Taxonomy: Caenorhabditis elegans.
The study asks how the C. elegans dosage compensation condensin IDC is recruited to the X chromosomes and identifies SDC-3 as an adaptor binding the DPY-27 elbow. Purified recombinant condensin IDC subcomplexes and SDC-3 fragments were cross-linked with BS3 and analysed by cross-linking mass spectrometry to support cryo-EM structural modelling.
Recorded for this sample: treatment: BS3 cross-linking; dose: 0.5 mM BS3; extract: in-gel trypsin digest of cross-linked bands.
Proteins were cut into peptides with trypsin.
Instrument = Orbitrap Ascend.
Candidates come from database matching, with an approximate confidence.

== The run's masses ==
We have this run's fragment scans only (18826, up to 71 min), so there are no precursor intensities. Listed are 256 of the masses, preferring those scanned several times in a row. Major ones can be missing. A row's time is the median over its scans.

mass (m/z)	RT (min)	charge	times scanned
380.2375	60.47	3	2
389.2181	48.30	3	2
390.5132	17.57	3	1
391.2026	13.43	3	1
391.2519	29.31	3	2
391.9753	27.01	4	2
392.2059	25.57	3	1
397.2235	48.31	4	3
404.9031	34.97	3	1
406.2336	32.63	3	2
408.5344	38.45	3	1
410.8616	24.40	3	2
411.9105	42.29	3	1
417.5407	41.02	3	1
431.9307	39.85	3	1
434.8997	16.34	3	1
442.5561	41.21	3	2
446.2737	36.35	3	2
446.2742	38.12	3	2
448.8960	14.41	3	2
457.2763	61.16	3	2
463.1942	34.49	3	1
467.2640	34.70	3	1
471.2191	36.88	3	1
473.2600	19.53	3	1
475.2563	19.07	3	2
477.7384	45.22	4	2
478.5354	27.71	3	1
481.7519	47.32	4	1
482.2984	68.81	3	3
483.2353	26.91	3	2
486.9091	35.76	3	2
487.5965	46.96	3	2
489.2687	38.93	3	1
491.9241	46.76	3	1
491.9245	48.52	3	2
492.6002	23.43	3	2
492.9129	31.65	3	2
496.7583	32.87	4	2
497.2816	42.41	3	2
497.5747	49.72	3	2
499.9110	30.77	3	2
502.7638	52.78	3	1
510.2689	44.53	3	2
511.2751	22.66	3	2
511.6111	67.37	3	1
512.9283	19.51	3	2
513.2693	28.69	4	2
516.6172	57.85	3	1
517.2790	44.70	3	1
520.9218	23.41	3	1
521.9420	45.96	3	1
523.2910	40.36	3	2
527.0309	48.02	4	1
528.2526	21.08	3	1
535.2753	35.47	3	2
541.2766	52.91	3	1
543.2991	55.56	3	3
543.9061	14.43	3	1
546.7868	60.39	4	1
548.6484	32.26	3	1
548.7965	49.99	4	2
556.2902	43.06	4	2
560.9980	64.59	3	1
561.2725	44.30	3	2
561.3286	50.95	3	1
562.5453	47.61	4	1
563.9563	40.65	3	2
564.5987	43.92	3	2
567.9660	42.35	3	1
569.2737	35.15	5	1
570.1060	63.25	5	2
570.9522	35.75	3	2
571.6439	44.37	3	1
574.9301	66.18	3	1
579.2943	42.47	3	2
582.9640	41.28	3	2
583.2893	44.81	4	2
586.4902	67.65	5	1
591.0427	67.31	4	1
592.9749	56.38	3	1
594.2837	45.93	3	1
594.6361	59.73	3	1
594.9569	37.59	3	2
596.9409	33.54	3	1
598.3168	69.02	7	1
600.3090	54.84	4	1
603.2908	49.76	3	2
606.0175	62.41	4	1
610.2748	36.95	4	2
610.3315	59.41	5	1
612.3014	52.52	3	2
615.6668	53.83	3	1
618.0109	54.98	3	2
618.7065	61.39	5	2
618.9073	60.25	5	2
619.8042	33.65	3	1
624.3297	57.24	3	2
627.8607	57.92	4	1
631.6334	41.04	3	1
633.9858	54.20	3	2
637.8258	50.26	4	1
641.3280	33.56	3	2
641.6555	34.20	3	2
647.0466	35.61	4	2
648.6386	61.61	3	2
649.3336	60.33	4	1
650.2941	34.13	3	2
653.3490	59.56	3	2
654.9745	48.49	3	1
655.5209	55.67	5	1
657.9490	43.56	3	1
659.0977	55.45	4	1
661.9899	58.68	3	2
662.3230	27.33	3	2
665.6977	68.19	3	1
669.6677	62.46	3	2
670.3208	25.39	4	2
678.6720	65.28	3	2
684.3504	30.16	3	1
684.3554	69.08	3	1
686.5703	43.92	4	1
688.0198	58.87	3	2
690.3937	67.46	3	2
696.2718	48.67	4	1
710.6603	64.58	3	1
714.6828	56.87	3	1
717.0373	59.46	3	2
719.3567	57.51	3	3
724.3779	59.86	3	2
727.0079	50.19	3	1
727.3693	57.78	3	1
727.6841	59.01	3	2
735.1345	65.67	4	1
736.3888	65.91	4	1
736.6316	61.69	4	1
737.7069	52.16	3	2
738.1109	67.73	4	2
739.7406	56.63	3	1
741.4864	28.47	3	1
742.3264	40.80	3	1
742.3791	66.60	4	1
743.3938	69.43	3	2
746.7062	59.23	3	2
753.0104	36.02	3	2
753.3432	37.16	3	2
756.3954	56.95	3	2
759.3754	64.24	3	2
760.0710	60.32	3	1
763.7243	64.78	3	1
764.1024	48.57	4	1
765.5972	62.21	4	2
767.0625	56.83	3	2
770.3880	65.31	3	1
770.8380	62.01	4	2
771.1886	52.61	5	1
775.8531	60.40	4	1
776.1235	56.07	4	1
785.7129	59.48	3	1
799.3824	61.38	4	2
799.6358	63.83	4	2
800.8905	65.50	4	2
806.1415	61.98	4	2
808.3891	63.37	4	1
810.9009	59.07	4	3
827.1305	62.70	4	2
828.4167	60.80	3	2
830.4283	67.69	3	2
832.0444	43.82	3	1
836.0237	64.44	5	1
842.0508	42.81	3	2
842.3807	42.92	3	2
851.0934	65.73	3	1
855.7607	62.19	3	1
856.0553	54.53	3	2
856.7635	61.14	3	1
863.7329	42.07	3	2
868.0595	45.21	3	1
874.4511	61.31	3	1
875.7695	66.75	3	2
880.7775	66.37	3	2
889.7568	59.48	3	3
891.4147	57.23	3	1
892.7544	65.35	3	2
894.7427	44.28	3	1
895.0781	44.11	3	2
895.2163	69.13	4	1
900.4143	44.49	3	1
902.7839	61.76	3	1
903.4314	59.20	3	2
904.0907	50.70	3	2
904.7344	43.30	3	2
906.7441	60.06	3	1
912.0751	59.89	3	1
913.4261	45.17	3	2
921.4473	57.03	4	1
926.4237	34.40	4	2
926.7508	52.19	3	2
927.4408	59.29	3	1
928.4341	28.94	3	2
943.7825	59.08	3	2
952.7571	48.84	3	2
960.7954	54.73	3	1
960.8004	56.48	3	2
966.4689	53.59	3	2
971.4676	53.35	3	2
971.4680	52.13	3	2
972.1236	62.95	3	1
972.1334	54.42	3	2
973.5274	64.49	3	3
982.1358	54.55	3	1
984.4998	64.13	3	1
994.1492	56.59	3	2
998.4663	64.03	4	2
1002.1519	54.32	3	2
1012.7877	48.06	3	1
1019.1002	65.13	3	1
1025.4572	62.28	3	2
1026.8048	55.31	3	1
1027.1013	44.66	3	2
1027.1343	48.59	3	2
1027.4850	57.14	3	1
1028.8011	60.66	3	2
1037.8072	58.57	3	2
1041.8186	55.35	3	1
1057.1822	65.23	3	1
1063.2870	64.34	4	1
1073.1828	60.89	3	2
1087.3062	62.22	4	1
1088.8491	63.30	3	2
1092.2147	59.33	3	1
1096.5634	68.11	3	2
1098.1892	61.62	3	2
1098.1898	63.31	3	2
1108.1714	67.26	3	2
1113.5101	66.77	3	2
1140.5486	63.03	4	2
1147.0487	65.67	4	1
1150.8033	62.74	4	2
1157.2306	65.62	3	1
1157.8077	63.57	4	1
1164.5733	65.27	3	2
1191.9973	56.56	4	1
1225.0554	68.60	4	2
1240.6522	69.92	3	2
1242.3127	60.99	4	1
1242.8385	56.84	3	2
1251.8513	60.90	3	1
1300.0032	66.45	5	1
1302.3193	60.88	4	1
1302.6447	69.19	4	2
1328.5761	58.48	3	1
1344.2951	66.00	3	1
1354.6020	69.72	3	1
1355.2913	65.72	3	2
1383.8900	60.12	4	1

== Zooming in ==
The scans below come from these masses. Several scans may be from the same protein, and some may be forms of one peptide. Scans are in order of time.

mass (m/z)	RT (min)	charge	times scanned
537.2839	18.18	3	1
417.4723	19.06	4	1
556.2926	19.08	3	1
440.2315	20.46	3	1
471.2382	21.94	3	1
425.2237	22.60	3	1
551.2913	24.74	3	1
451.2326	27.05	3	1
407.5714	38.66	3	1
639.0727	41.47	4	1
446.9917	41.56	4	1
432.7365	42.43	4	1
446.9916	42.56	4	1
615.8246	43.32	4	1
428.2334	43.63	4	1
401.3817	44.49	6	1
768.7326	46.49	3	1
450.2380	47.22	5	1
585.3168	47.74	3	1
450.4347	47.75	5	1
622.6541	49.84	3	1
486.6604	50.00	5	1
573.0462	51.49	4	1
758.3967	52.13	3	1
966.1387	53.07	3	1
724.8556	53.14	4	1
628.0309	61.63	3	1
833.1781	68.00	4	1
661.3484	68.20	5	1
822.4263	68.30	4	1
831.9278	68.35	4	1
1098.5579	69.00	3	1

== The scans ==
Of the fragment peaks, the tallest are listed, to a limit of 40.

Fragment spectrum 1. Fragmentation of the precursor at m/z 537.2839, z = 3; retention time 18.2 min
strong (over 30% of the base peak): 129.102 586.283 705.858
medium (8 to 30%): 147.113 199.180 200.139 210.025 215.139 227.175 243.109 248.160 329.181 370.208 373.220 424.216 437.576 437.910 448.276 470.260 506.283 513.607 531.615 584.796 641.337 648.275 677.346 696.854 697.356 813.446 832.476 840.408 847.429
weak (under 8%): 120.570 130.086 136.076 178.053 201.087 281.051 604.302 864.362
Plausible peptides:
#1 AKEIAEKYNDTVTK	99%
From: Mitotic chromosome and X-chromosome-associated protein mix-1 (mix-1, Q09591)
Assignments: {"y1-H2O": 129.102, "y1-NH3": 130.086, "imm. Y": 136.076, "y1": 147.113, "b2": 200.139, "internal AE": 201.087, "y2": 248.160, "b3": 329.181, "y4": 448.276, "y13+++": 513.607, "precursor-NH3+++": 531.615, "y10++": 584.796, "y11++": 641.337, "y6": 677.346, "y12-H2O++": 696.854, "y12-H2O++ 13C": 697.356, "y12++": 705.858, "y7": 840.408}

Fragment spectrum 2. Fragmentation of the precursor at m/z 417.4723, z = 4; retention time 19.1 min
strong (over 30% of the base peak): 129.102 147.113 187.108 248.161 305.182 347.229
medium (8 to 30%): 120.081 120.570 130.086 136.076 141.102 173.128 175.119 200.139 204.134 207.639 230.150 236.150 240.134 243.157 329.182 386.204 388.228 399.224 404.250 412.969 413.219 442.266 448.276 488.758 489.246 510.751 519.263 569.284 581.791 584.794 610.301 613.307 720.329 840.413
Plausible peptides:
#1 AKEIAEK[Carbamidomethyl]YNDTVTK	45%
#2 AKEIAE[Carbamidomethyl]KYNDTVTK	15%
#3 [Carbamidomethyl]-AKEIAEKYNDTVTK	5%
Too few site-determining ions to place the modification firmly.
From: Mitotic chromosome and X-chromosome-associated protein mix-1 (mix-1, Q09591), if the peptide is right
Assignments, assuming the first: {"y1-H2O": 129.102, "y1-NH3": 130.086, "imm. Y": 136.076, "y1": 147.113, "b2": 200.139, "y2-H2O": 230.150, "y2": 248.161, "b3": 329.182, "y3": 347.229, "internal AEK[Carbamidomethyl]": 386.204, "precursor-H2O++++": 412.969, "precursor-NH3++++": 413.219, "b4": 442.266, "y4": 448.276, "b10++": 610.301, "y10++": 613.307, "y7": 840.413}

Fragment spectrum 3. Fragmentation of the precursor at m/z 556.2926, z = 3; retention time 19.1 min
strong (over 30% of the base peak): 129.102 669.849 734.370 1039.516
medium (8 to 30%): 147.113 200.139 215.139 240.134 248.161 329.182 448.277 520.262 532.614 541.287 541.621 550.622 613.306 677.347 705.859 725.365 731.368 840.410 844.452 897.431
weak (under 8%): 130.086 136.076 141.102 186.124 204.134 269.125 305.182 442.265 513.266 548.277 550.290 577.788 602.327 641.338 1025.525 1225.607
Plausible peptides: no reliable match

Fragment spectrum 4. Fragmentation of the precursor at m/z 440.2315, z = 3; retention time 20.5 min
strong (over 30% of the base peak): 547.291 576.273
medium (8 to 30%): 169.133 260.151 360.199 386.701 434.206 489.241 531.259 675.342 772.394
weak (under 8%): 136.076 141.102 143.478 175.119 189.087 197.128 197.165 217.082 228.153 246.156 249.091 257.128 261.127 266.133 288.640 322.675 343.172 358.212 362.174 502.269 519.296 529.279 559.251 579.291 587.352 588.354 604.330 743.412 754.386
Plausible peptides:
#1 K[Carbamidomethyl]TM[Oxidation]IPVSENAR	45%
#2 [Carbamidomethyl]-KTM[Oxidation]IPVSENAR	30%
Too few site-determining ions to place the modification firmly.
From: Mitotic chromosome and X-chromosome-associated protein mix-1 (mix-1, Q09591), if the peptide is right
Assignments, assuming the first: {"internal PV-CO": 169.133, "y1": 175.119, "internal SE-CO": 189.087, "internal PV": 197.128, "internal SE": 217.082, "y2": 246.156, "internal TM[Oxidation]": 249.091, "internal M[Oxidation]I": 261.127, "y5++": 288.640, "b5++": 322.675, "y3-NH3": 343.172, "y3": 360.199, "internal TM[Oxidation]I": 362.174, "y7++": 386.701, "b3": 434.206, "y4": 489.241, "a4": 519.296, "b4-H2O": 529.279, "b4": 547.291, "y5-NH3": 559.251, "y5": 576.273, "y6": 675.342, "b6": 743.412, "y7-H2O": 754.386, "y7": 772.394}

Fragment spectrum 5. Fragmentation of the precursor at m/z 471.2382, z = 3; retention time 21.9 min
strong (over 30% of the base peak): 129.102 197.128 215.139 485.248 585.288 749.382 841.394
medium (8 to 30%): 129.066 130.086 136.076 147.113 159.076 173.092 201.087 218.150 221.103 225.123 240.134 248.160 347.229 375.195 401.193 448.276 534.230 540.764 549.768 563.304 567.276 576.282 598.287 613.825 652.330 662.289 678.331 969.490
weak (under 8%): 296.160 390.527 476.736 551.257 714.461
Compared with scan 1, this peptide measures about 198.14 Da lighter. The peaks in common include scan 1's y1, y2 and y4.
Plausible peptides:
#1 EIAEKYN[Deamidated]DTVTK	99%
From: Mitotic chromosome and X-chromosome-associated protein mix-1 (mix-1, Q09591)
Assignments: {"y1-H2O": 129.102, "y1-NH3": 130.086, "imm. Y": 136.076, "y1": 147.113, "internal AE-CO": 173.092, "internal AE": 201.087, "a2": 215.139, "b2-H2O": 225.123, "y2": 248.160, "b3-H2O": 296.160, "y3": 347.229, "y10+++": 390.527, "y4": 448.276, "y8-NH3++": 476.736, "y8++": 485.248, "y9-H2O++": 540.764, "y9++": 549.768, "y5": 563.304, "y10-H2O++": 576.282, "y10++": 585.288, "y6": 678.331, "y7": 841.394, "y8": 969.490}

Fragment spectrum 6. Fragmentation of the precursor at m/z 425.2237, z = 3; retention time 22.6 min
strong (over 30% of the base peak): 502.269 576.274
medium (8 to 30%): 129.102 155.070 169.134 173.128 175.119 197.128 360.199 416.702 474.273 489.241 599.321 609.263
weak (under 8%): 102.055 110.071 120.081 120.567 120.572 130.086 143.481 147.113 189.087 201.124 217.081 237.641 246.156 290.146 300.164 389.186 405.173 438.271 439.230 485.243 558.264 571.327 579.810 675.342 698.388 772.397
Plausible peptides:
#1 KT[Formyl]MIPVSENAR	75%
#2 [Formyl]-KTMIPVSENAR	10%
Too few site-determining ions to place the modification firmly.
From: Mitotic chromosome and X-chromosome-associated protein mix-1 (mix-1, Q09591)
Assignments, assuming the first: {"imm. E": 102.055, "b2-H2O++": 120.572, "internal PV-CO": 169.134, "y1": 175.119, "internal SE-CO": 189.087, "internal PV": 197.128, "internal SE": 217.081, "y2": 246.156, "b5++": 300.164, "y3": 360.199, "b3": 389.186, "a4": 474.273, "b4-NH3": 485.243, "y4": 489.241, "b4": 502.269, "y5-H2O": 558.264, "a5": 571.327, "y5": 576.274, "b5": 599.321, "y6": 675.342, "b6": 698.388, "y7": 772.397}

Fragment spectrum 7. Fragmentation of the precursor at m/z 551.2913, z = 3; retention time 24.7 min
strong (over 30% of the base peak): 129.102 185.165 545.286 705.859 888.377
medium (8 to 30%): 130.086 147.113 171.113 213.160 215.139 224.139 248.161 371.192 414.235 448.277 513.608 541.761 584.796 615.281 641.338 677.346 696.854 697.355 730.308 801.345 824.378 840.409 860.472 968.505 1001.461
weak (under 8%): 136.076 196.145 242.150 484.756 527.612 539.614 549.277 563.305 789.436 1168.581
Compared with scan 1, the neutral mass is about 42.02 Da heavier. The peaks in common include scan 1's y2, y4, y6, y7, y10++, y11++, y12++ and y13+++.
Plausible peptides:
#1 [Acetyl]-AKEIAEKYNDTVTK	60%
#2 AK[Acetyl]EIAEKYNDTVTK	30%
Too few site-determining ions to place the modification firmly.
From: Mitotic chromosome and X-chromosome-associated protein mix-1 (mix-1, Q09591)
Assignments, assuming the first: {"y1-H2O": 129.102, "y1-NH3": 130.086, "imm. Y": 136.076, "y1": 147.113, "b2-H2O": 224.139, "b2": 242.150, "y2": 248.161, "b3": 371.192, "y4": 448.277, "y8++": 484.756, "y13+++": 513.608, "b9++": 545.286, "y9++": 549.277, "y5": 563.305, "y10++": 584.796, "y11++": 641.338, "y6": 677.346, "y12-H2O++": 696.854, "y12-H2O++ 13C": 697.355, "y12++": 705.859, "y7": 840.409, "y8": 968.505, "y10": 1168.581}

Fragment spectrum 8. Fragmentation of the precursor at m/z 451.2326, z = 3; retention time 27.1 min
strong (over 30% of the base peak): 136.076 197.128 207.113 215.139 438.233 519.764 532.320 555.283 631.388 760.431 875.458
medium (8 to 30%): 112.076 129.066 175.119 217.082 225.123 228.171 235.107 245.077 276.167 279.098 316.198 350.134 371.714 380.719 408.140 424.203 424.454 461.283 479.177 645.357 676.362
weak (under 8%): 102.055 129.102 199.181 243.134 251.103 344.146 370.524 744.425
Plausible peptides:
#1 EIAYDEVAK[Carbamidomethyl]TR	90%
From: Mitotic chromosome and X-chromosome-associated protein mix-1 (mix-1, Q09591)
Assignments: {"a1": 102.055, "imm. Y": 136.076, "y1": 175.119, "internal AY-CO": 207.113, "a2": 215.139, "internal DE-CO": 217.082, "b2-H2O": 225.123, "internal AY": 235.107, "b2": 243.134, "internal DE": 245.077, "internal YD-CO": 251.103, "y2": 276.167, "internal YD": 279.098, "y5++": 316.198, "internal DEV": 344.146, "internal AYD": 350.134, "y9+++": 370.524, "y6-H2O++": 371.714, "y6++": 380.719, "internal YDE": 408.140, "y7++": 438.233, "y3": 461.283, "internal AYDE": 479.177, "y8++": 519.764, "y4": 532.320, "y9++": 555.283, "y5": 631.388, "y6": 760.431, "y7": 875.458}

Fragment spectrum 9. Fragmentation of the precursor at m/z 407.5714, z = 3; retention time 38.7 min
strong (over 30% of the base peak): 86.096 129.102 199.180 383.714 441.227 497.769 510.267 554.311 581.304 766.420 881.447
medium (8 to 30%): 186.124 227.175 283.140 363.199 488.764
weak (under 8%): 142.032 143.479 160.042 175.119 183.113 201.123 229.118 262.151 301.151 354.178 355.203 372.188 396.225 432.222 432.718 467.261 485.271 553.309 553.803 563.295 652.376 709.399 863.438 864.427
Plausible peptides:
#1 ILIDGKAFTSR	99%
From: Mitotic chromosome and X-chromosome-associated protein mix-1 (mix-1, Q09591)
Assignments: {"imm. L/I": 86.096, "y1": 175.119, "internal GK": 186.124, "a2": 199.180, "internal ID-CO": 201.123, "b2": 227.175, "internal ID": 229.118, "y2": 262.151, "internal DGK": 301.151, "y6++": 355.203, "y3": 363.199, "internal DGKA": 372.188, "y7++": 383.714, "y8-H2O++": 432.222, "y8-NH3++": 432.718, "y8++": 441.227, "y9-H2O++": 488.764, "y9++": 497.769, "y4": 510.267, "y10++": 554.311, "y5-H2O": 563.295, "y5": 581.304, "y6": 709.399, "y7": 766.420, "y8-H2O": 863.438, "y8-NH3": 864.427, "y8": 881.447}

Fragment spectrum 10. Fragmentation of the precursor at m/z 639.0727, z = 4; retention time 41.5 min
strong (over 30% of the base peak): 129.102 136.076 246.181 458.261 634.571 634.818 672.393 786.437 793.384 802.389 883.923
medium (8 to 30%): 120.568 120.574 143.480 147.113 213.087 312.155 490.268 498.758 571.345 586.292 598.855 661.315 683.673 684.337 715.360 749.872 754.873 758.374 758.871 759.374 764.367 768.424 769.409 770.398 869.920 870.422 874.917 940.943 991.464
Plausible peptides:
#1 KTM[Oxidation]IPVSENARN[Deamidated]ASSYNTLPDVK as its M+1 isotope	55%
#2 KTM[Oxidation]IPVSEN[Deamidated]ARNASSYNTLPDVK as its M+1 isotope	35%
From: Mitotic chromosome and X-chromosome-associated protein mix-1 (mix-1, Q09591)
Assignments, assuming the first: {"y1-H2O": 129.102, "imm. Y": 136.076, "y1": 147.113, "internal PD": 213.087, "y2": 246.181, "internal PDV": 312.155, "y4": 458.261, "b4": 490.268, "y5": 571.345, "precursor-NH3++++": 634.571, "precursor-NH3++++ 13C": 634.818, "b18+++": 661.315, "y6": 672.393, "b13++": 715.360, "b14-H2O++": 749.872, "b14++": 758.871, "b14++ 13C": 759.374, "y7-H2O": 768.424, "y7-NH3": 769.409, "y7": 786.437, "b15-H2O++": 793.384, "b15++": 802.389, "b16-H2O++": 874.917, "b16++": 883.923, "b17++": 940.943, "b18++": 991.464}

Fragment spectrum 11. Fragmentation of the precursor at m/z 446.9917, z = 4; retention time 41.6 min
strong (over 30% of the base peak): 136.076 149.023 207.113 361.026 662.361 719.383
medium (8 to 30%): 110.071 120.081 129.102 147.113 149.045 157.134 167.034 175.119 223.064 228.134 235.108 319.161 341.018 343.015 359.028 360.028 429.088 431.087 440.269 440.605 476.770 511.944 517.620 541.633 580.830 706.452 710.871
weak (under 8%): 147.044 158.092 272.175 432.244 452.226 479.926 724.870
Plausible peptides:
#1 YALNYQRPPLHID[Carbamidomethyl]K	85%
From: Mitotic chromosome and X-chromosome-associated protein mix-1 (mix-1, Q09591)
Assignments: {"imm. H": 110.071, "y1-H2O": 129.102, "imm. Y": 136.076, "y1": 147.113, "a2": 207.113, "y5+++": 228.134, "b2": 235.108, "y2": 319.161, "y3": 432.244, "y11+++": 479.926, "y12+++": 517.620, "y9++": 580.830, "y10++": 662.361, "y11-NH3++": 710.871, "y11++": 719.383}

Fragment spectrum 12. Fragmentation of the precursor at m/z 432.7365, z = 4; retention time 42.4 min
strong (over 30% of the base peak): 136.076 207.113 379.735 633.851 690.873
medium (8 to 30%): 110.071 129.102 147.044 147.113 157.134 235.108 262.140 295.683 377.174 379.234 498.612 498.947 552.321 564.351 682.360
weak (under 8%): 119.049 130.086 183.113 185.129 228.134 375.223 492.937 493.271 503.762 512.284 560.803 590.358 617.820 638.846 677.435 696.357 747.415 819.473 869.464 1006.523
Relative to scan 11, the neutral mass is about 57.02 Da lighter. Recurring here: that scan's b2 and y1. Moved by the same mass, divided by the ion's charge: scan 11's y2 to 262.140, y3 to 375.223, y9++ to 552.321, y10++ to 633.851, y11++ to 690.873.
Plausible peptides:
#1 YALNYQRPPLHIDK	99%
From: Mitotic chromosome and X-chromosome-associated protein mix-1 (mix-1, Q09591)
Assignments: {"imm. H": 110.071, "y1-H2O": 129.102, "y1-NH3": 130.086, "imm. Y": 136.076, "y1": 147.113, "internal AL-CO": 157.134, "internal AL": 185.129, "a2": 207.113, "internal LN": 228.134, "b2": 235.108, "y2": 262.140, "y3": 375.223, "y12+++": 498.612, "y12+++ 13C": 498.947, "b8++": 503.762, "y4": 512.284, "y9++": 552.321, "y10++": 633.851, "y11-NH3++": 682.360, "y11++": 690.873, "y12++": 747.415, "y7": 819.473}

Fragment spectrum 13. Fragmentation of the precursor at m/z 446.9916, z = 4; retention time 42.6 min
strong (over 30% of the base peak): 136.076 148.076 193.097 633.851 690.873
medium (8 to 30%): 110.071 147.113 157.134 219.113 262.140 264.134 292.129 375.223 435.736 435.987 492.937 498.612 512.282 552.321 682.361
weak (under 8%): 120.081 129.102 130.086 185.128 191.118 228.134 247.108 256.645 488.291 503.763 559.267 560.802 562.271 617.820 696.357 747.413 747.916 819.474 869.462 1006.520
Against scan 12, this peptide measures about 57.02 Da heavier. Recurring here: that scan's y3, y4, y7, y9++, y10++, y11++, y12++ and y12+++. Moved by the same mass: that scan's b2 to 292.129.
Plausible peptides:
#1 [Carbamidomethyl]-YALNYQRPPLHIDK	60%
From: Mitotic chromosome and X-chromosome-associated protein mix-1 (mix-1, Q09591), if the peptide is right
Assignments: {"imm. H": 110.071, "y1-H2O": 129.102, "y1-NH3": 130.086, "imm. Y": 136.076, "y1": 147.113, "internal AL-CO": 157.134, "internal AL": 185.128, "a1": 193.097, "internal LN": 228.134, "y4++": 256.645, "y2": 262.140, "a2": 264.134, "b2": 292.129, "y3": 375.223, "y8++": 488.291, "y12+++": 498.612, "y4": 512.282, "y9++": 552.321, "internal NYQR": 562.271, "y10++": 633.851, "y11-NH3++": 682.361, "y11++": 690.873, "y12++": 747.413, "y12++ 13C": 747.916, "y7": 819.474}

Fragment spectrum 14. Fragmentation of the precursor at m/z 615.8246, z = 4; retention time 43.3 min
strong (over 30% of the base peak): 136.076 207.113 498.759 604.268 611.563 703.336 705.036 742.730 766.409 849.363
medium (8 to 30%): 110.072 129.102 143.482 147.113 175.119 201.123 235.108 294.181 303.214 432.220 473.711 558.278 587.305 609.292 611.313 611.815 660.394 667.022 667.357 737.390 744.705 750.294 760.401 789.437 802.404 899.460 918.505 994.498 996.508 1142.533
Plausible peptides:
#1 YALNYQRPPLHIDK[Carbamidomethyl]FDEKR	15%
#2 YALNYQRPPLHID[Carbamidomethyl]KFDEKR	5%
#3 YALNYQRPPLHIDKFD[Carbamidomethyl]EKR	5%
#4 YALNYQRPPLHIDKFDE[Carbamidomethyl]KR	5%
Too few site-determining ions to place the modification firmly.
From: Mitotic chromosome and X-chromosome-associated protein mix-1 (mix-1, Q09591), if the peptide is right
Assignments, assuming the first: {"imm. H": 110.072, "imm. Y": 136.076, "y1": 175.119, "a2": 207.113, "b2": 235.108, "y2": 303.214, "precursor-NH3++++": 611.563, "precursor-NH3++++ 13C": 611.815, "y15+++": 667.022, "y15+++ 13C": 667.357, "y16+++": 705.036, "y17+++": 742.730, "y18+++": 766.409, "y14++": 918.505, "y7": 994.498}

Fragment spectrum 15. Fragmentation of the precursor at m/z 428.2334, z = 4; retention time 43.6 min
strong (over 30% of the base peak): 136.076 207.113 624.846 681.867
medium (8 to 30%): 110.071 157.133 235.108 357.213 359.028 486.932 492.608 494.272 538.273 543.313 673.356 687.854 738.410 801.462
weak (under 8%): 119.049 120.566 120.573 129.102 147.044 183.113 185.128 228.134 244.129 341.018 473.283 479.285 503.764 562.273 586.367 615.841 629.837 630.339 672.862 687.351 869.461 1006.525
Compared with scan 12, this peptide measures about 18.01 Da lighter. Shared peaks include scan 12's b2 and b8++. Shifted by that mass, divided by the ion's charge: scan 12's y2 to 244.129, y3 to 357.213, y4 to 494.272, y7 to 801.462, y9++ to 543.313.
Plausible peptides:
#1 YALNYQRPPLHID[Dehydrated]K	85%
From: Mitotic chromosome and X-chromosome-associated protein mix-1 (mix-1, Q09591)
Assignments: {"imm. H": 110.071, "y1-H2O": 129.102, "imm. Y": 136.076, "internal AL-CO": 157.133, "internal AL": 185.128, "a2": 207.113, "internal LN": 228.134, "b2": 235.108, "y2": 244.129, "y3": 357.213, "y8++": 479.285, "y12+++": 492.608, "y4": 494.272, "b8++": 503.764, "y9++": 543.313, "internal NYQR": 562.273, "y10-H2O++": 615.841, "y10++": 624.846, "y11-H2O++": 672.862, "y11-NH3++": 673.356, "y11++": 681.867, "y12++": 738.410, "y7": 801.462}

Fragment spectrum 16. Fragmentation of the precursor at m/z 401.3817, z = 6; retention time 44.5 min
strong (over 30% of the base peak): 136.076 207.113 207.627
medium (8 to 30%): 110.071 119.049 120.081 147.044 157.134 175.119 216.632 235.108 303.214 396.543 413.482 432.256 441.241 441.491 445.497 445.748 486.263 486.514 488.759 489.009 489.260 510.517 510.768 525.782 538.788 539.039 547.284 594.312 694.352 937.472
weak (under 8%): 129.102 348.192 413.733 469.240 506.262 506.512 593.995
Plausible peptides:
#1 YALNYQRPPLHIDKFDEKR	99%
From: Mitotic chromosome and X-chromosome-associated protein mix-1 (mix-1, Q09591)
Assignments: {"imm. H": 110.071, "imm. F": 120.081, "imm. Y": 136.076, "y1": 175.119, "a2": 207.113, "y3-H2O++": 207.627, "y3++": 216.632, "b2": 235.108, "y2": 303.214, "b3": 348.192, "y9+++": 396.543, "y3": 432.256, "y7++": 469.240, "y8++": 525.782, "y4": 547.284, "y9++": 594.312, "y5": 694.352, "y7": 937.472}

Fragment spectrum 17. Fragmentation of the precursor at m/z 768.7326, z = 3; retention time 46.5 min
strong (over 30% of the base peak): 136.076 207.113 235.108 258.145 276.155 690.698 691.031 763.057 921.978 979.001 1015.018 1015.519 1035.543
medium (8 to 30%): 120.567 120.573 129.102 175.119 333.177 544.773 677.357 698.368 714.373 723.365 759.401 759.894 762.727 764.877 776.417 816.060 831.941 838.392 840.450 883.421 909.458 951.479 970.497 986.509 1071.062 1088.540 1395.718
Compared with scan 16, the neutral mass is about 99.07 Da lighter. Recurring here: scan 16's b2. Moved by the same mass, divided by the ion's charge: that scan's y7 to 838.392 (y6 here), y9++ to 544.773 (y8++ here).
Plausible peptides:
#1 YALNYQRPPLHIDK[Carbamidomethyl]FDEK	50%
#2 YALNYQRPPLHIDKFD[Carbamidomethyl]EK	20%
Too few site-determining ions to place the modification firmly.
From: Mitotic chromosome and X-chromosome-associated protein mix-1 (mix-1, Q09591), if the peptide is right
Assignments, assuming the first: {"y1-H2O": 129.102, "imm. Y": 136.076, "a2": 207.113, "b2": 235.108, "y2-H2O": 258.145, "y2": 276.155, "y8++": 544.773, "b11++": 677.357, "y16+++": 690.698, "y16+++ 13C": 691.031, "y11++": 698.368, "y17+++": 714.373, "y5": 723.365, "precursor-H2O+++": 762.727, "precursor-NH3+++": 763.057, "y12++": 776.417, "y13-NH3++": 831.941, "y6": 838.392, "y13++": 840.450, "b7": 909.458, "y14++": 921.978, "y7": 951.479, "y15++": 979.001, "b16++": 1015.018, "b16++ 13C": 1015.519, "y16++": 1035.543, "y17++": 1071.062, "y8": 1088.540, "y11": 1395.718}

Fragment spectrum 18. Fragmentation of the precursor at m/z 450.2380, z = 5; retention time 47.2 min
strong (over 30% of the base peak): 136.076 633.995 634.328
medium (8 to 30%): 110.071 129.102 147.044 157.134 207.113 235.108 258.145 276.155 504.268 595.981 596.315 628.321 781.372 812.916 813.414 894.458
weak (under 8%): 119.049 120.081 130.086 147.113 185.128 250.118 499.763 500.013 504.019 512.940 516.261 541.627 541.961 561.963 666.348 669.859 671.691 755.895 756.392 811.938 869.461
Against scan 16, the neutral mass is about 156.09 Da lighter. Recurring here: scan 16's b2. Shifted by that mass, divided by the ion's charge: that scan's y3 to 276.155 (y2 here), y7 to 781.372 (y6 here), y9++ to 516.261 (y8++ here).
Plausible peptides:
#1 YALNYQRPPLHIDKFDEK	99%
From: Mitotic chromosome and X-chromosome-associated protein mix-1 (mix-1, Q09591)
Assignments: {"imm. H": 110.071, "imm. F": 120.081, "y1-H2O": 129.102, "y1-NH3": 130.086, "imm. Y": 136.076, "y1": 147.113, "internal AL-CO": 157.134, "internal AL": 185.128, "a2": 207.113, "b2": 235.108, "y2-H2O": 258.145, "y2": 276.155, "y8++": 516.261, "y13+++": 541.627, "y13+++ 13C": 541.961, "y14+++": 595.981, "y14+++ 13C": 596.315, "y15+++": 633.995, "y15+++ 13C": 634.328, "y5": 666.348, "y11++": 669.859, "y16+++": 671.691, "y6": 781.372, "y13++": 811.938, "y7": 894.458}

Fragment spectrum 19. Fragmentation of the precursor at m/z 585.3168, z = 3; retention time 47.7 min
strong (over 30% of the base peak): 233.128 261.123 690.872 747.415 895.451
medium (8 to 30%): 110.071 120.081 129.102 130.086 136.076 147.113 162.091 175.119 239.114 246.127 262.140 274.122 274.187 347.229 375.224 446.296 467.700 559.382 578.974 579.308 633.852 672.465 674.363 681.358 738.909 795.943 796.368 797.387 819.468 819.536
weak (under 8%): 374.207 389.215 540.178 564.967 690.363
Plausible peptides:
#1 [Delta:H(2)C(2)]-YALNYQRPPLHIDK	40%
From: Mitotic chromosome and X-chromosome-associated protein mix-1 (mix-1, Q09591), if the peptide is right
Assignments: {"imm. H": 110.071, "y1-H2O": 129.102, "y1-NH3": 130.086, "imm. Y": 136.076, "y1": 147.113, "a1": 162.091, "a2": 233.128, "b2": 261.123, "y2": 262.140, "b3": 374.207, "y3": 375.224, "y10++": 633.852, "b11-H2O++": 681.358, "b11++": 690.363, "y11++": 690.872, "y12++": 747.415, "y7": 819.468}

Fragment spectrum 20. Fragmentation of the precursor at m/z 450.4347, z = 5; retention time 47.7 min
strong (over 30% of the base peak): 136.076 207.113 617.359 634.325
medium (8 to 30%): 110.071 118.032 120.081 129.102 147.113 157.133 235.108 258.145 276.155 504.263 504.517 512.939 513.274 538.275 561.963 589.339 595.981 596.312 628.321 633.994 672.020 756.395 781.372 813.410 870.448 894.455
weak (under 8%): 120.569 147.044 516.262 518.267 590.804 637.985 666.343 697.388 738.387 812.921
Compared with scan 18, this peptide measures about 0.98 Da heavier. Recurring here: that scan's b2, y1, y2, y5, y6, y7, y8++ and y14+++. Shifted by that mass, divided by the ion's charge: scan 18's y15+++ to 634.325, y16+++ to 672.020.
Plausible peptides:
#1 YALN[Deamidated]YQRPPLHIDKFDEK	60%
#2 YALNYQ[Deamidated]RPPLHIDKFDEK	25%
#3 YALNYQRPPLHIDKFDEK as its M+1 isotope	5%
From: Mitotic chromosome and X-chromosome-associated protein mix-1 (mix-1, Q09591)
Assignments, assuming the first: {"imm. H": 110.071, "imm. F": 120.081, "y1-H2O": 129.102, "imm. Y": 136.076, "y1": 147.113, "a2": 207.113, "b2": 235.108, "y2-H2O": 258.145, "y2": 276.155, "y8++": 516.262, "y14+++": 595.981, "y14+++ 13C": 596.312, "y15+++": 634.325, "y5": 666.343, "y16+++": 672.020, "y6": 781.372, "y7": 894.455}

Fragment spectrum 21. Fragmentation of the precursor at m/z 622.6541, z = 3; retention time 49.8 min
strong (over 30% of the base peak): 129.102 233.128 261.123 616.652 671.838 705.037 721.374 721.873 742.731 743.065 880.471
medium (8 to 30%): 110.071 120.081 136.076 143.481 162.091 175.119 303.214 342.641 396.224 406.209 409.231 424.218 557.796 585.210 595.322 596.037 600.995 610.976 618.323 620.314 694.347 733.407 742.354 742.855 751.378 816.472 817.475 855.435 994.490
Plausible peptides: unknown

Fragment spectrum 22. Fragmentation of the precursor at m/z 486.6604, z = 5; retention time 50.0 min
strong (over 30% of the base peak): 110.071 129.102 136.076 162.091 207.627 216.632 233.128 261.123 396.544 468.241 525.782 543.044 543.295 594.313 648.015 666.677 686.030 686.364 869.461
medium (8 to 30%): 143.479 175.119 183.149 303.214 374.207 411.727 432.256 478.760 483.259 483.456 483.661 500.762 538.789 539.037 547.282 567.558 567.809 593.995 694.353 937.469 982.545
Compared with scan 16, this peptide measures about 26.02 Da heavier. Recurring here: that scan's y3, y3++, y4, y5, y7, y8++, y9++ and y9+++. Moved by the same mass: scan 16's b2 to 261.123, b3 to 374.207.
Plausible peptides:
#1 [Delta:H(2)C(2)]-YALNYQRPPLHIDKFDEKR	85%
From: Mitotic chromosome and X-chromosome-associated protein mix-1 (mix-1, Q09591)
Assignments: {"imm. H": 110.071, "imm. Y": 136.076, "a1": 162.091, "y1": 175.119, "y3-H2O++": 207.627, "y3++": 216.632, "a2": 233.128, "b2": 261.123, "y2": 303.214, "b3": 374.207, "y9+++": 396.544, "y6++": 411.727, "y3": 432.256, "b7++": 468.241, "precursor-NH3^5": 483.259, "precursor-NH3^5 13C": 483.456, "precursor-NH3^5 13C2": 483.661, "y8++": 525.782, "y4": 547.282, "y9++": 594.313, "y15+++": 648.015, "b16+++": 666.677, "y16+++": 686.030, "y16+++ 13C": 686.364, "y5": 694.353, "y7": 937.469}

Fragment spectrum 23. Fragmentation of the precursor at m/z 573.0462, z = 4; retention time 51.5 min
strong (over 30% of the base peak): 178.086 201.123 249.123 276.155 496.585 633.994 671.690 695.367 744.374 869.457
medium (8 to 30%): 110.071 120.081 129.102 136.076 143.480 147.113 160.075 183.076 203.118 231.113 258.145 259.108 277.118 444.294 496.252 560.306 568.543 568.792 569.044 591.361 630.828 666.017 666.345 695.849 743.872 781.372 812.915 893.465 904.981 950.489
Plausible peptides:
#1 [Acetyl]-YALNYQRPPLHIDKFDEK	35%
From: Mitotic chromosome and X-chromosome-associated protein mix-1 (mix-1, Q09591), if the peptide is right
Assignments: {"imm. H": 110.071, "imm. F": 120.081, "y1-H2O": 129.102, "imm. Y": 136.076, "y1": 147.113, "a1": 178.086, "a2": 249.123, "y2-H2O": 258.145, "b2-H2O": 259.108, "y2": 276.155, "b2": 277.118, "precursor-H2O++++": 568.543, "precursor-NH3++++": 568.792, "precursor-NH3++++ 13C": 569.044, "y15+++": 633.994, "y5": 666.345, "y16+++": 671.690, "y17+++": 695.367, "y6": 781.372, "y14++": 893.465, "y15++": 950.489}

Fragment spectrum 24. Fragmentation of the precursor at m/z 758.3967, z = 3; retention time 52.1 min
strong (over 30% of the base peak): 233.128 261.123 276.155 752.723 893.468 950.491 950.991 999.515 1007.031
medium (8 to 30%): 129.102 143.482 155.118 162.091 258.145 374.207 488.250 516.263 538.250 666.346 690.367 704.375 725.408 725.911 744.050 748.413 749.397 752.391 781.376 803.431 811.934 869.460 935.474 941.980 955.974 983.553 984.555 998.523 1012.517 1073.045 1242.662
Compared with scan 18, the neutral mass is about 26.01 Da heavier. Shared peaks include scan 18's y2, y5, y6, y8++ and y13++. Shifted by that mass: that scan's b2 to 261.123.
Plausible peptides:
#1 [Delta:H(2)C(2)]-YALNYQRPPLHIDKFDEK	80%
From: Mitotic chromosome and X-chromosome-associated protein mix-1 (mix-1, Q09591), if the peptide is right
Assignments: {"y1-H2O": 129.102, "a1": 162.091, "a2": 233.128, "y2-H2O": 258.145, "b2": 261.123, "y2": 276.155, "b3": 374.207, "b4": 488.250, "y8++": 516.263, "y4": 538.250, "y5": 666.346, "b11++": 690.367, "precursor-H2O+++": 752.391, "precursor-NH3+++": 752.723, "y6": 781.376, "y13++": 811.934, "y14++": 893.468, "b7": 935.474, "y15-NH3++": 941.980, "y15++": 950.491, "y15++ 13C": 950.991, "y16-NH3++": 998.523, "b16++": 999.515, "y16++": 1007.031, "b10": 1242.662}

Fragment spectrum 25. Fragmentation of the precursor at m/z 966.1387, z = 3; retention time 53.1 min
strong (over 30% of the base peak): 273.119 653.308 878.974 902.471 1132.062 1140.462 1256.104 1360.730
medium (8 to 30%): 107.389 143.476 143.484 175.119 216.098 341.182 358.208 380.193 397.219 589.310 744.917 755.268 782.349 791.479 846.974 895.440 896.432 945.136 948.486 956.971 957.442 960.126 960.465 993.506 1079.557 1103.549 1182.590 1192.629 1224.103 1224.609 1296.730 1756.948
Plausible peptides:
#1 TNGIM[Oxidation]TGGYNDPGNKPALIALEPM[Oxidation]YAR	99%
From: Mitotic chromosome and X-chromosome-associated protein mix-1 (mix-1, Q09591)
Assignments: {"y1": 175.119, "b2": 216.098, "b3": 273.119, "internal PGNK": 397.219, "y5-CH4SO": 589.310, "y5": 653.308, "y13++": 744.917, "y6": 782.349, "y16-CH4SO++": 846.974, "y16++": 878.974, "y7": 895.440, "y8-CH4SO": 902.471, "b19-H2O++": 956.971, "precursor-H2O+++": 960.126, "precursor-NH3+++": 960.465, "y18++": 993.506, "y9": 1079.557, "y20++": 1103.549, "y21++": 1132.062, "b11": 1140.462, "y22++": 1182.590, "y10": 1192.629, "y23-CH4SO++": 1224.103, "y23-CH4SO++ 13C": 1224.609, "y23++": 1256.104, "y12-CH4SO": 1296.730, "y12": 1360.730, "y16": 1756.948}

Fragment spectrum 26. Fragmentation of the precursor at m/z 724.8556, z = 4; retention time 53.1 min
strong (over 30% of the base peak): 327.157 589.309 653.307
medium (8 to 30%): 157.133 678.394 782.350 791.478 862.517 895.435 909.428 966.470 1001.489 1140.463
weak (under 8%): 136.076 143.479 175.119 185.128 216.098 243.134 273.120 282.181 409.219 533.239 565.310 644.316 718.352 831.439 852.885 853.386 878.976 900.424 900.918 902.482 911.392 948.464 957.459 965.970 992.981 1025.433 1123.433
The same neutral mass as scan 25, at another charge and at about the same time. Recurring here: scan 25's b2, b3, b11, y1, y5, y6, y7 and y16++.
Plausible peptides:
#1 TNGIM[Oxidation]TGGYNDPGNKPALIALEPM[Oxidation]YAR	99%
From: Mitotic chromosome and X-chromosome-associated protein mix-1 (mix-1, Q09591)
Assignments: {"imm. Y": 136.076, "internal AL-CO": 157.133, "y1": 175.119, "internal AL": 185.128, "b2": 216.098, "internal LE": 243.134, "b3": 273.120, "internal PAL": 282.181, "y5++": 327.157, "y3": 409.219, "b5": 533.239, "internal PGNKPA": 565.310, "y5-CH4SO": 589.309, "y5": 653.307, "y6-CH4SO": 718.352, "y6": 782.350, "y7-CH4SO": 831.439, "b17++": 852.885, "b17++ 13C": 853.386, "y16++": 878.976, "y7": 895.435, "b18-H2O++": 900.424, "b18-NH3++": 900.918, "b18++": 909.428, "b9": 911.392, "y8-H2O": 948.464, "b19-NH3++": 957.459, "b19++": 965.970, "y8": 966.470, "b20-NH3++": 992.981, "b20++": 1001.489, "b10": 1025.433, "b11-NH3": 1123.433, "b11": 1140.463}

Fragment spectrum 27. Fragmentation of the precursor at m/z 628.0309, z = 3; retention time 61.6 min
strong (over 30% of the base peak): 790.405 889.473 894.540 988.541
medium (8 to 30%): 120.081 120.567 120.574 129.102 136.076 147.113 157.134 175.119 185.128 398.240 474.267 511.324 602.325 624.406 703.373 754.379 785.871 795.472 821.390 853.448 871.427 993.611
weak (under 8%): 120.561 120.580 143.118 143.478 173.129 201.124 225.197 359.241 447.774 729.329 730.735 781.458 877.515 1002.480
Plausible peptides:
#1 IALGGVLGNVVVSTQDIAR	99%
From: Mitotic chromosome and X-chromosome-associated protein mix-1 (mix-1, Q09591)
Assignments: {"a2": 157.134, "y1": 175.119, "b2": 185.128, "y3": 359.241, "y4": 474.267, "b6": 511.324, "y5": 602.325, "b7": 624.406, "y6": 703.373, "y7": 790.405, "b9": 795.472, "b10-NH3": 877.515, "y8": 889.473, "b10": 894.540, "y9": 988.541, "b11": 993.611}

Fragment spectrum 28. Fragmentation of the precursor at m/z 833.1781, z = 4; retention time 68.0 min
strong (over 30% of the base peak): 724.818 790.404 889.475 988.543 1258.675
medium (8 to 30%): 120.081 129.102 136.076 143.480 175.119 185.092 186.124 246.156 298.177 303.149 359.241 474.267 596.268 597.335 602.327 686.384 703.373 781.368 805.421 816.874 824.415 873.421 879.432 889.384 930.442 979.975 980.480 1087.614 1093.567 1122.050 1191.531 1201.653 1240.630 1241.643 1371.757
Plausible peptides:
#1 [Carbamyl]-MKPGC[Carbamidomethyl]EQFAVAADIALGGVLGNVVVSTQDIAR	40%
#2 MK[Carbamyl]PGC[Carbamidomethyl]EQFAVAADIALGGVLGNVVVSTQDIAR	30%
Too few site-determining ions to place the modification firmly.
From: Mitotic chromosome and X-chromosome-associated protein mix-1 (mix-1, Q09591), if the peptide is right
Assignments, assuming the first: {"imm. F": 120.081, "y1": 175.119, "y2": 246.156, "b2": 303.149, "y3": 359.241, "y4": 474.267, "b10++": 596.268, "y5": 602.327, "y13++": 686.384, "y6": 703.373, "b13++": 724.818, "y7": 790.404, "b15++": 816.874, "b16++": 873.421, "y8": 889.475, "b18++": 930.442, "b19++": 979.975, "b19++ 13C": 980.480, "y9": 988.543, "y10": 1087.614, "b22++": 1122.050, "b10": 1191.531, "y11": 1201.653, "y12-NH3": 1241.643, "y12": 1258.675, "y13": 1371.757}

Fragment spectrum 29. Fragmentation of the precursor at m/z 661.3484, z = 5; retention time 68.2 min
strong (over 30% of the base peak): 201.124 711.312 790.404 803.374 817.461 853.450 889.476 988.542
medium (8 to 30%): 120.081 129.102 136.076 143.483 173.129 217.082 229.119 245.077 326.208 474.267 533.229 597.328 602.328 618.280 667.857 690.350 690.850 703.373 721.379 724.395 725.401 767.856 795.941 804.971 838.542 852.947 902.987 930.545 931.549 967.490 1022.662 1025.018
Compared with scan 27, the neutral mass is about 1420.63 Da heavier. Recurring here: that scan's y4, y5, y6, y7, y8 and y9.
Plausible peptides:
#1 M[Oxidation]KPGC[Carbamidomethyl]EQFAVAADIALGGVLGNVVVSTQDIAR	90%
From: Mitotic chromosome and X-chromosome-associated protein mix-1 (mix-1, Q09591)
Assignments: {"imm. F": 120.081, "internal DI-CO": 201.124, "internal DI": 229.119, "y4": 474.267, "b9++": 533.229, "y5": 602.328, "b11++": 618.280, "y6": 703.373, "b13++": 711.312, "b14++": 767.856, "y7": 790.404, "b15++": 803.374, "y8": 889.476, "y9": 988.542}

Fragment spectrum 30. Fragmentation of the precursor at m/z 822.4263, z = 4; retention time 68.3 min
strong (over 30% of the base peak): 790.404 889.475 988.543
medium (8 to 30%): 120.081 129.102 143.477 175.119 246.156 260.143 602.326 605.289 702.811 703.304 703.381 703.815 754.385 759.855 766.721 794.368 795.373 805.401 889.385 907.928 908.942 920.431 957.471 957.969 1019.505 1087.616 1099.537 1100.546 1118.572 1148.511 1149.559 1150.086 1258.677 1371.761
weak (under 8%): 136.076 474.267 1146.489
Against scan 29, the neutral mass is about 16.03 Da lighter. Shared peaks include that scan's y4, y5, y6, y7, y8 and y9. Moved by the same mass, divided by the ion's charge: scan 29's b14++ to 759.855, b15++ to 795.373.
Plausible peptides:
#1 MKPGC[Carbamidomethyl]EQFAVAADIALGGVLGNVVVSTQDIAR	99%
From: Mitotic chromosome and X-chromosome-associated protein mix-1 (mix-1, Q09591)
Assignments: {"imm. F": 120.081, "y1": 175.119, "y2": 246.156, "b2": 260.143, "y4": 474.267, "y5": 602.326, "y6": 703.381, "b14++": 759.855, "y7": 790.404, "b15++": 795.373, "y8": 889.475, "b18++": 908.942, "y9": 988.543, "y10": 1087.616, "b22++": 1100.546, "b23++": 1150.086, "y12": 1258.677, "y13": 1371.761}

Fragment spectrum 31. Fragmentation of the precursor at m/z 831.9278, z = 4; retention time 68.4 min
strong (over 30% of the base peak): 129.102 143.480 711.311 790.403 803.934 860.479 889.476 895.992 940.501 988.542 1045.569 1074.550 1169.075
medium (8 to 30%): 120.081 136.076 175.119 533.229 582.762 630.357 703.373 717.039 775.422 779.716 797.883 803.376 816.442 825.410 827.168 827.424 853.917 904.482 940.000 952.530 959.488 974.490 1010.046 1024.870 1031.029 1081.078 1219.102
Plausible peptides: no confident match

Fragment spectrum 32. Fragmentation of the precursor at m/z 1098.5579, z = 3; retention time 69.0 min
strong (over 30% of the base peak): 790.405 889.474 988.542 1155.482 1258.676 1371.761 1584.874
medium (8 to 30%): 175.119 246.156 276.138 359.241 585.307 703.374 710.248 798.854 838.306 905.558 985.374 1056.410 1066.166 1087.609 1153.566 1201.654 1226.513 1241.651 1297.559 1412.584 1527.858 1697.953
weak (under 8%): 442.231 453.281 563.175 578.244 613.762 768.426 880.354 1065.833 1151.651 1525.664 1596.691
Relative to scan 29, the neutral mass is about 9.05 Da lighter. Recurring here: scan 29's y6, y7, y8 and y9. Shifted by that mass, divided by the ion's charge: scan 29's b11++ to 613.762, b15++ to 798.854.
Plausible peptides:
#1 M[Oxidation]KPGC[Trioxidation]EQFAVAADIALGGVLGNVVVSTQDIAR	80%
#2 MKP[Oxidation]GC[Trioxidation]EQFAVAADIALGGVLGNVVVSTQDIAR	5%
Too few site-determining ions to place the modification firmly.
From: Mitotic chromosome and X-chromosome-associated protein mix-1 (mix-1, Q09591)
Assignments, assuming the first: {"y1": 175.119, "y2": 246.156, "b2": 276.138, "y3": 359.241, "internal PGC[Trioxidation]EQ": 563.175, "b10++": 578.244, "b11++": 613.762, "y6": 703.374, "b6": 710.248, "y7": 790.405, "b15++": 798.854, "b7": 838.306, "y8": 889.474, "b8": 985.374, "y9": 988.542, "b9": 1056.410, "y10": 1087.609, "b23++": 1153.566, "b10": 1155.482, "y11": 1201.654, "b11": 1226.513, "y12-NH3": 1241.651, "y12": 1258.676, "b12": 1297.559, "y13": 1371.761, "b13": 1412.584, "b14": 1525.664, "y15": 1527.858, "y16": 1584.874, "b15": 1596.691, "y17": 1697.953}

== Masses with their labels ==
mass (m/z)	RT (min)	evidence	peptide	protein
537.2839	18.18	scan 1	AKEIAEKYNDTVTK	mix-1
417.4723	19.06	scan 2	AKEIAEK[Carbamidomethyl]YNDTVTK (only a guess)	mix-1, if the peptide is right
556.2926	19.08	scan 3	unknown	-
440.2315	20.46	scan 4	K[Carbamidomethyl]TM[Oxidation]IPVSENAR (only a guess)	mix-1, if the peptide is right
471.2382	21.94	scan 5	EIAEKYN[Deamidated]DTVTK	mix-1
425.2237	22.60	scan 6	KT[Formyl]MIPVSENAR (site uncertain)	mix-1
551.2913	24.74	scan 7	[Acetyl]-AKEIAEKYNDTVTK (site uncertain)	mix-1
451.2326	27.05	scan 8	EIAYDEVAK[Carbamidomethyl]TR	mix-1
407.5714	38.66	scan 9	ILIDGKAFTSR	mix-1
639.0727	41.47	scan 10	KTM[Oxidation]IPVSENARN[Deamidated]ASSYNTLPDVK as its M+1 isotope (uncertain)	mix-1
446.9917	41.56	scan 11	YALNYQRPPLHID[Carbamidomethyl]K	mix-1
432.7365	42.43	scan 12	YALNYQRPPLHIDK	mix-1
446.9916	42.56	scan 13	[Carbamidomethyl]-YALNYQRPPLHIDK (uncertain)	mix-1, if the peptide is right
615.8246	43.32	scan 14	YALNYQRPPLHIDK[Carbamidomethyl]FDEKR (only a guess)	mix-1, if the peptide is right
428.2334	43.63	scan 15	YALNYQRPPLHID[Dehydrated]K	mix-1
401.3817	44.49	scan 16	YALNYQRPPLHIDKFDEKR	mix-1
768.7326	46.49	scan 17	YALNYQRPPLHIDK[Carbamidomethyl]FDEK (uncertain)	mix-1, if the peptide is right
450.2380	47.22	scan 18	YALNYQRPPLHIDKFDEK	mix-1
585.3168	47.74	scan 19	[Delta:H(2)C(2)]-YALNYQRPPLHIDK (only a guess)	mix-1, if the peptide is right
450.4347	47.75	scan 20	YALN[Deamidated]YQRPPLHIDKFDEK (modification uncertain)	mix-1
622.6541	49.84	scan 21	unknown	-
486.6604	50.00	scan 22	[Delta:H(2)C(2)]-YALNYQRPPLHIDKFDEKR	mix-1
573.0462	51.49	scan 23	[Acetyl]-YALNYQRPPLHIDKFDEK (only a guess)	mix-1, if the peptide is right
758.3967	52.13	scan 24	[Delta:H(2)C(2)]-YALNYQRPPLHIDKFDEK (uncertain)	mix-1, if the peptide is right
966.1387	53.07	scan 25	TNGIM[Oxidation]TGGYNDPGNKPALIALEPM[Oxidation]YAR	mix-1
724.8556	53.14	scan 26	TNGIM[Oxidation]TGGYNDPGNKPALIALEPM[Oxidation]YAR	mix-1
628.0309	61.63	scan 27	IALGGVLGNVVVSTQDIAR	mix-1
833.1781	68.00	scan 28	[Carbamyl]-MKPGC[Carbamidomethyl]EQFAVAADIALGGVLGNVVVSTQDIAR (only a guess)	mix-1, if the peptide is right
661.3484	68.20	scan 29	M[Oxidation]KPGC[Carbamidomethyl]EQFAVAADIALGGVLGNVVVSTQDIAR	mix-1
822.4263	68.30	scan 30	MKPGC[Carbamidomethyl]EQFAVAADIALGGVLGNVVVSTQDIAR	mix-1
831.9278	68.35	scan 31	unknown	-
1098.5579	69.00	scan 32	M[Oxidation]KPGC[Trioxidation]EQFAVAADIALGGVLGNVVVSTQDIAR (site uncertain)	mix-1

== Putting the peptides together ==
- Scans 1, 5, 6, 7, 8, 9, 10, 11, 12, 15, 16, 18, 20, 22, 25, 26, 27, 29, 30 and 32: 12 peptides of Mitotic chromosome and X-chromosome-associated protein mix-1 (mix-1, Q09591). These scans cover residues 507-525, 537-602, 606-619, 652-662 and 673-699 of its 1244 residues. Scans 2, 4, 13, 14, 17, 19, 23, 24 and 28 may belong here too.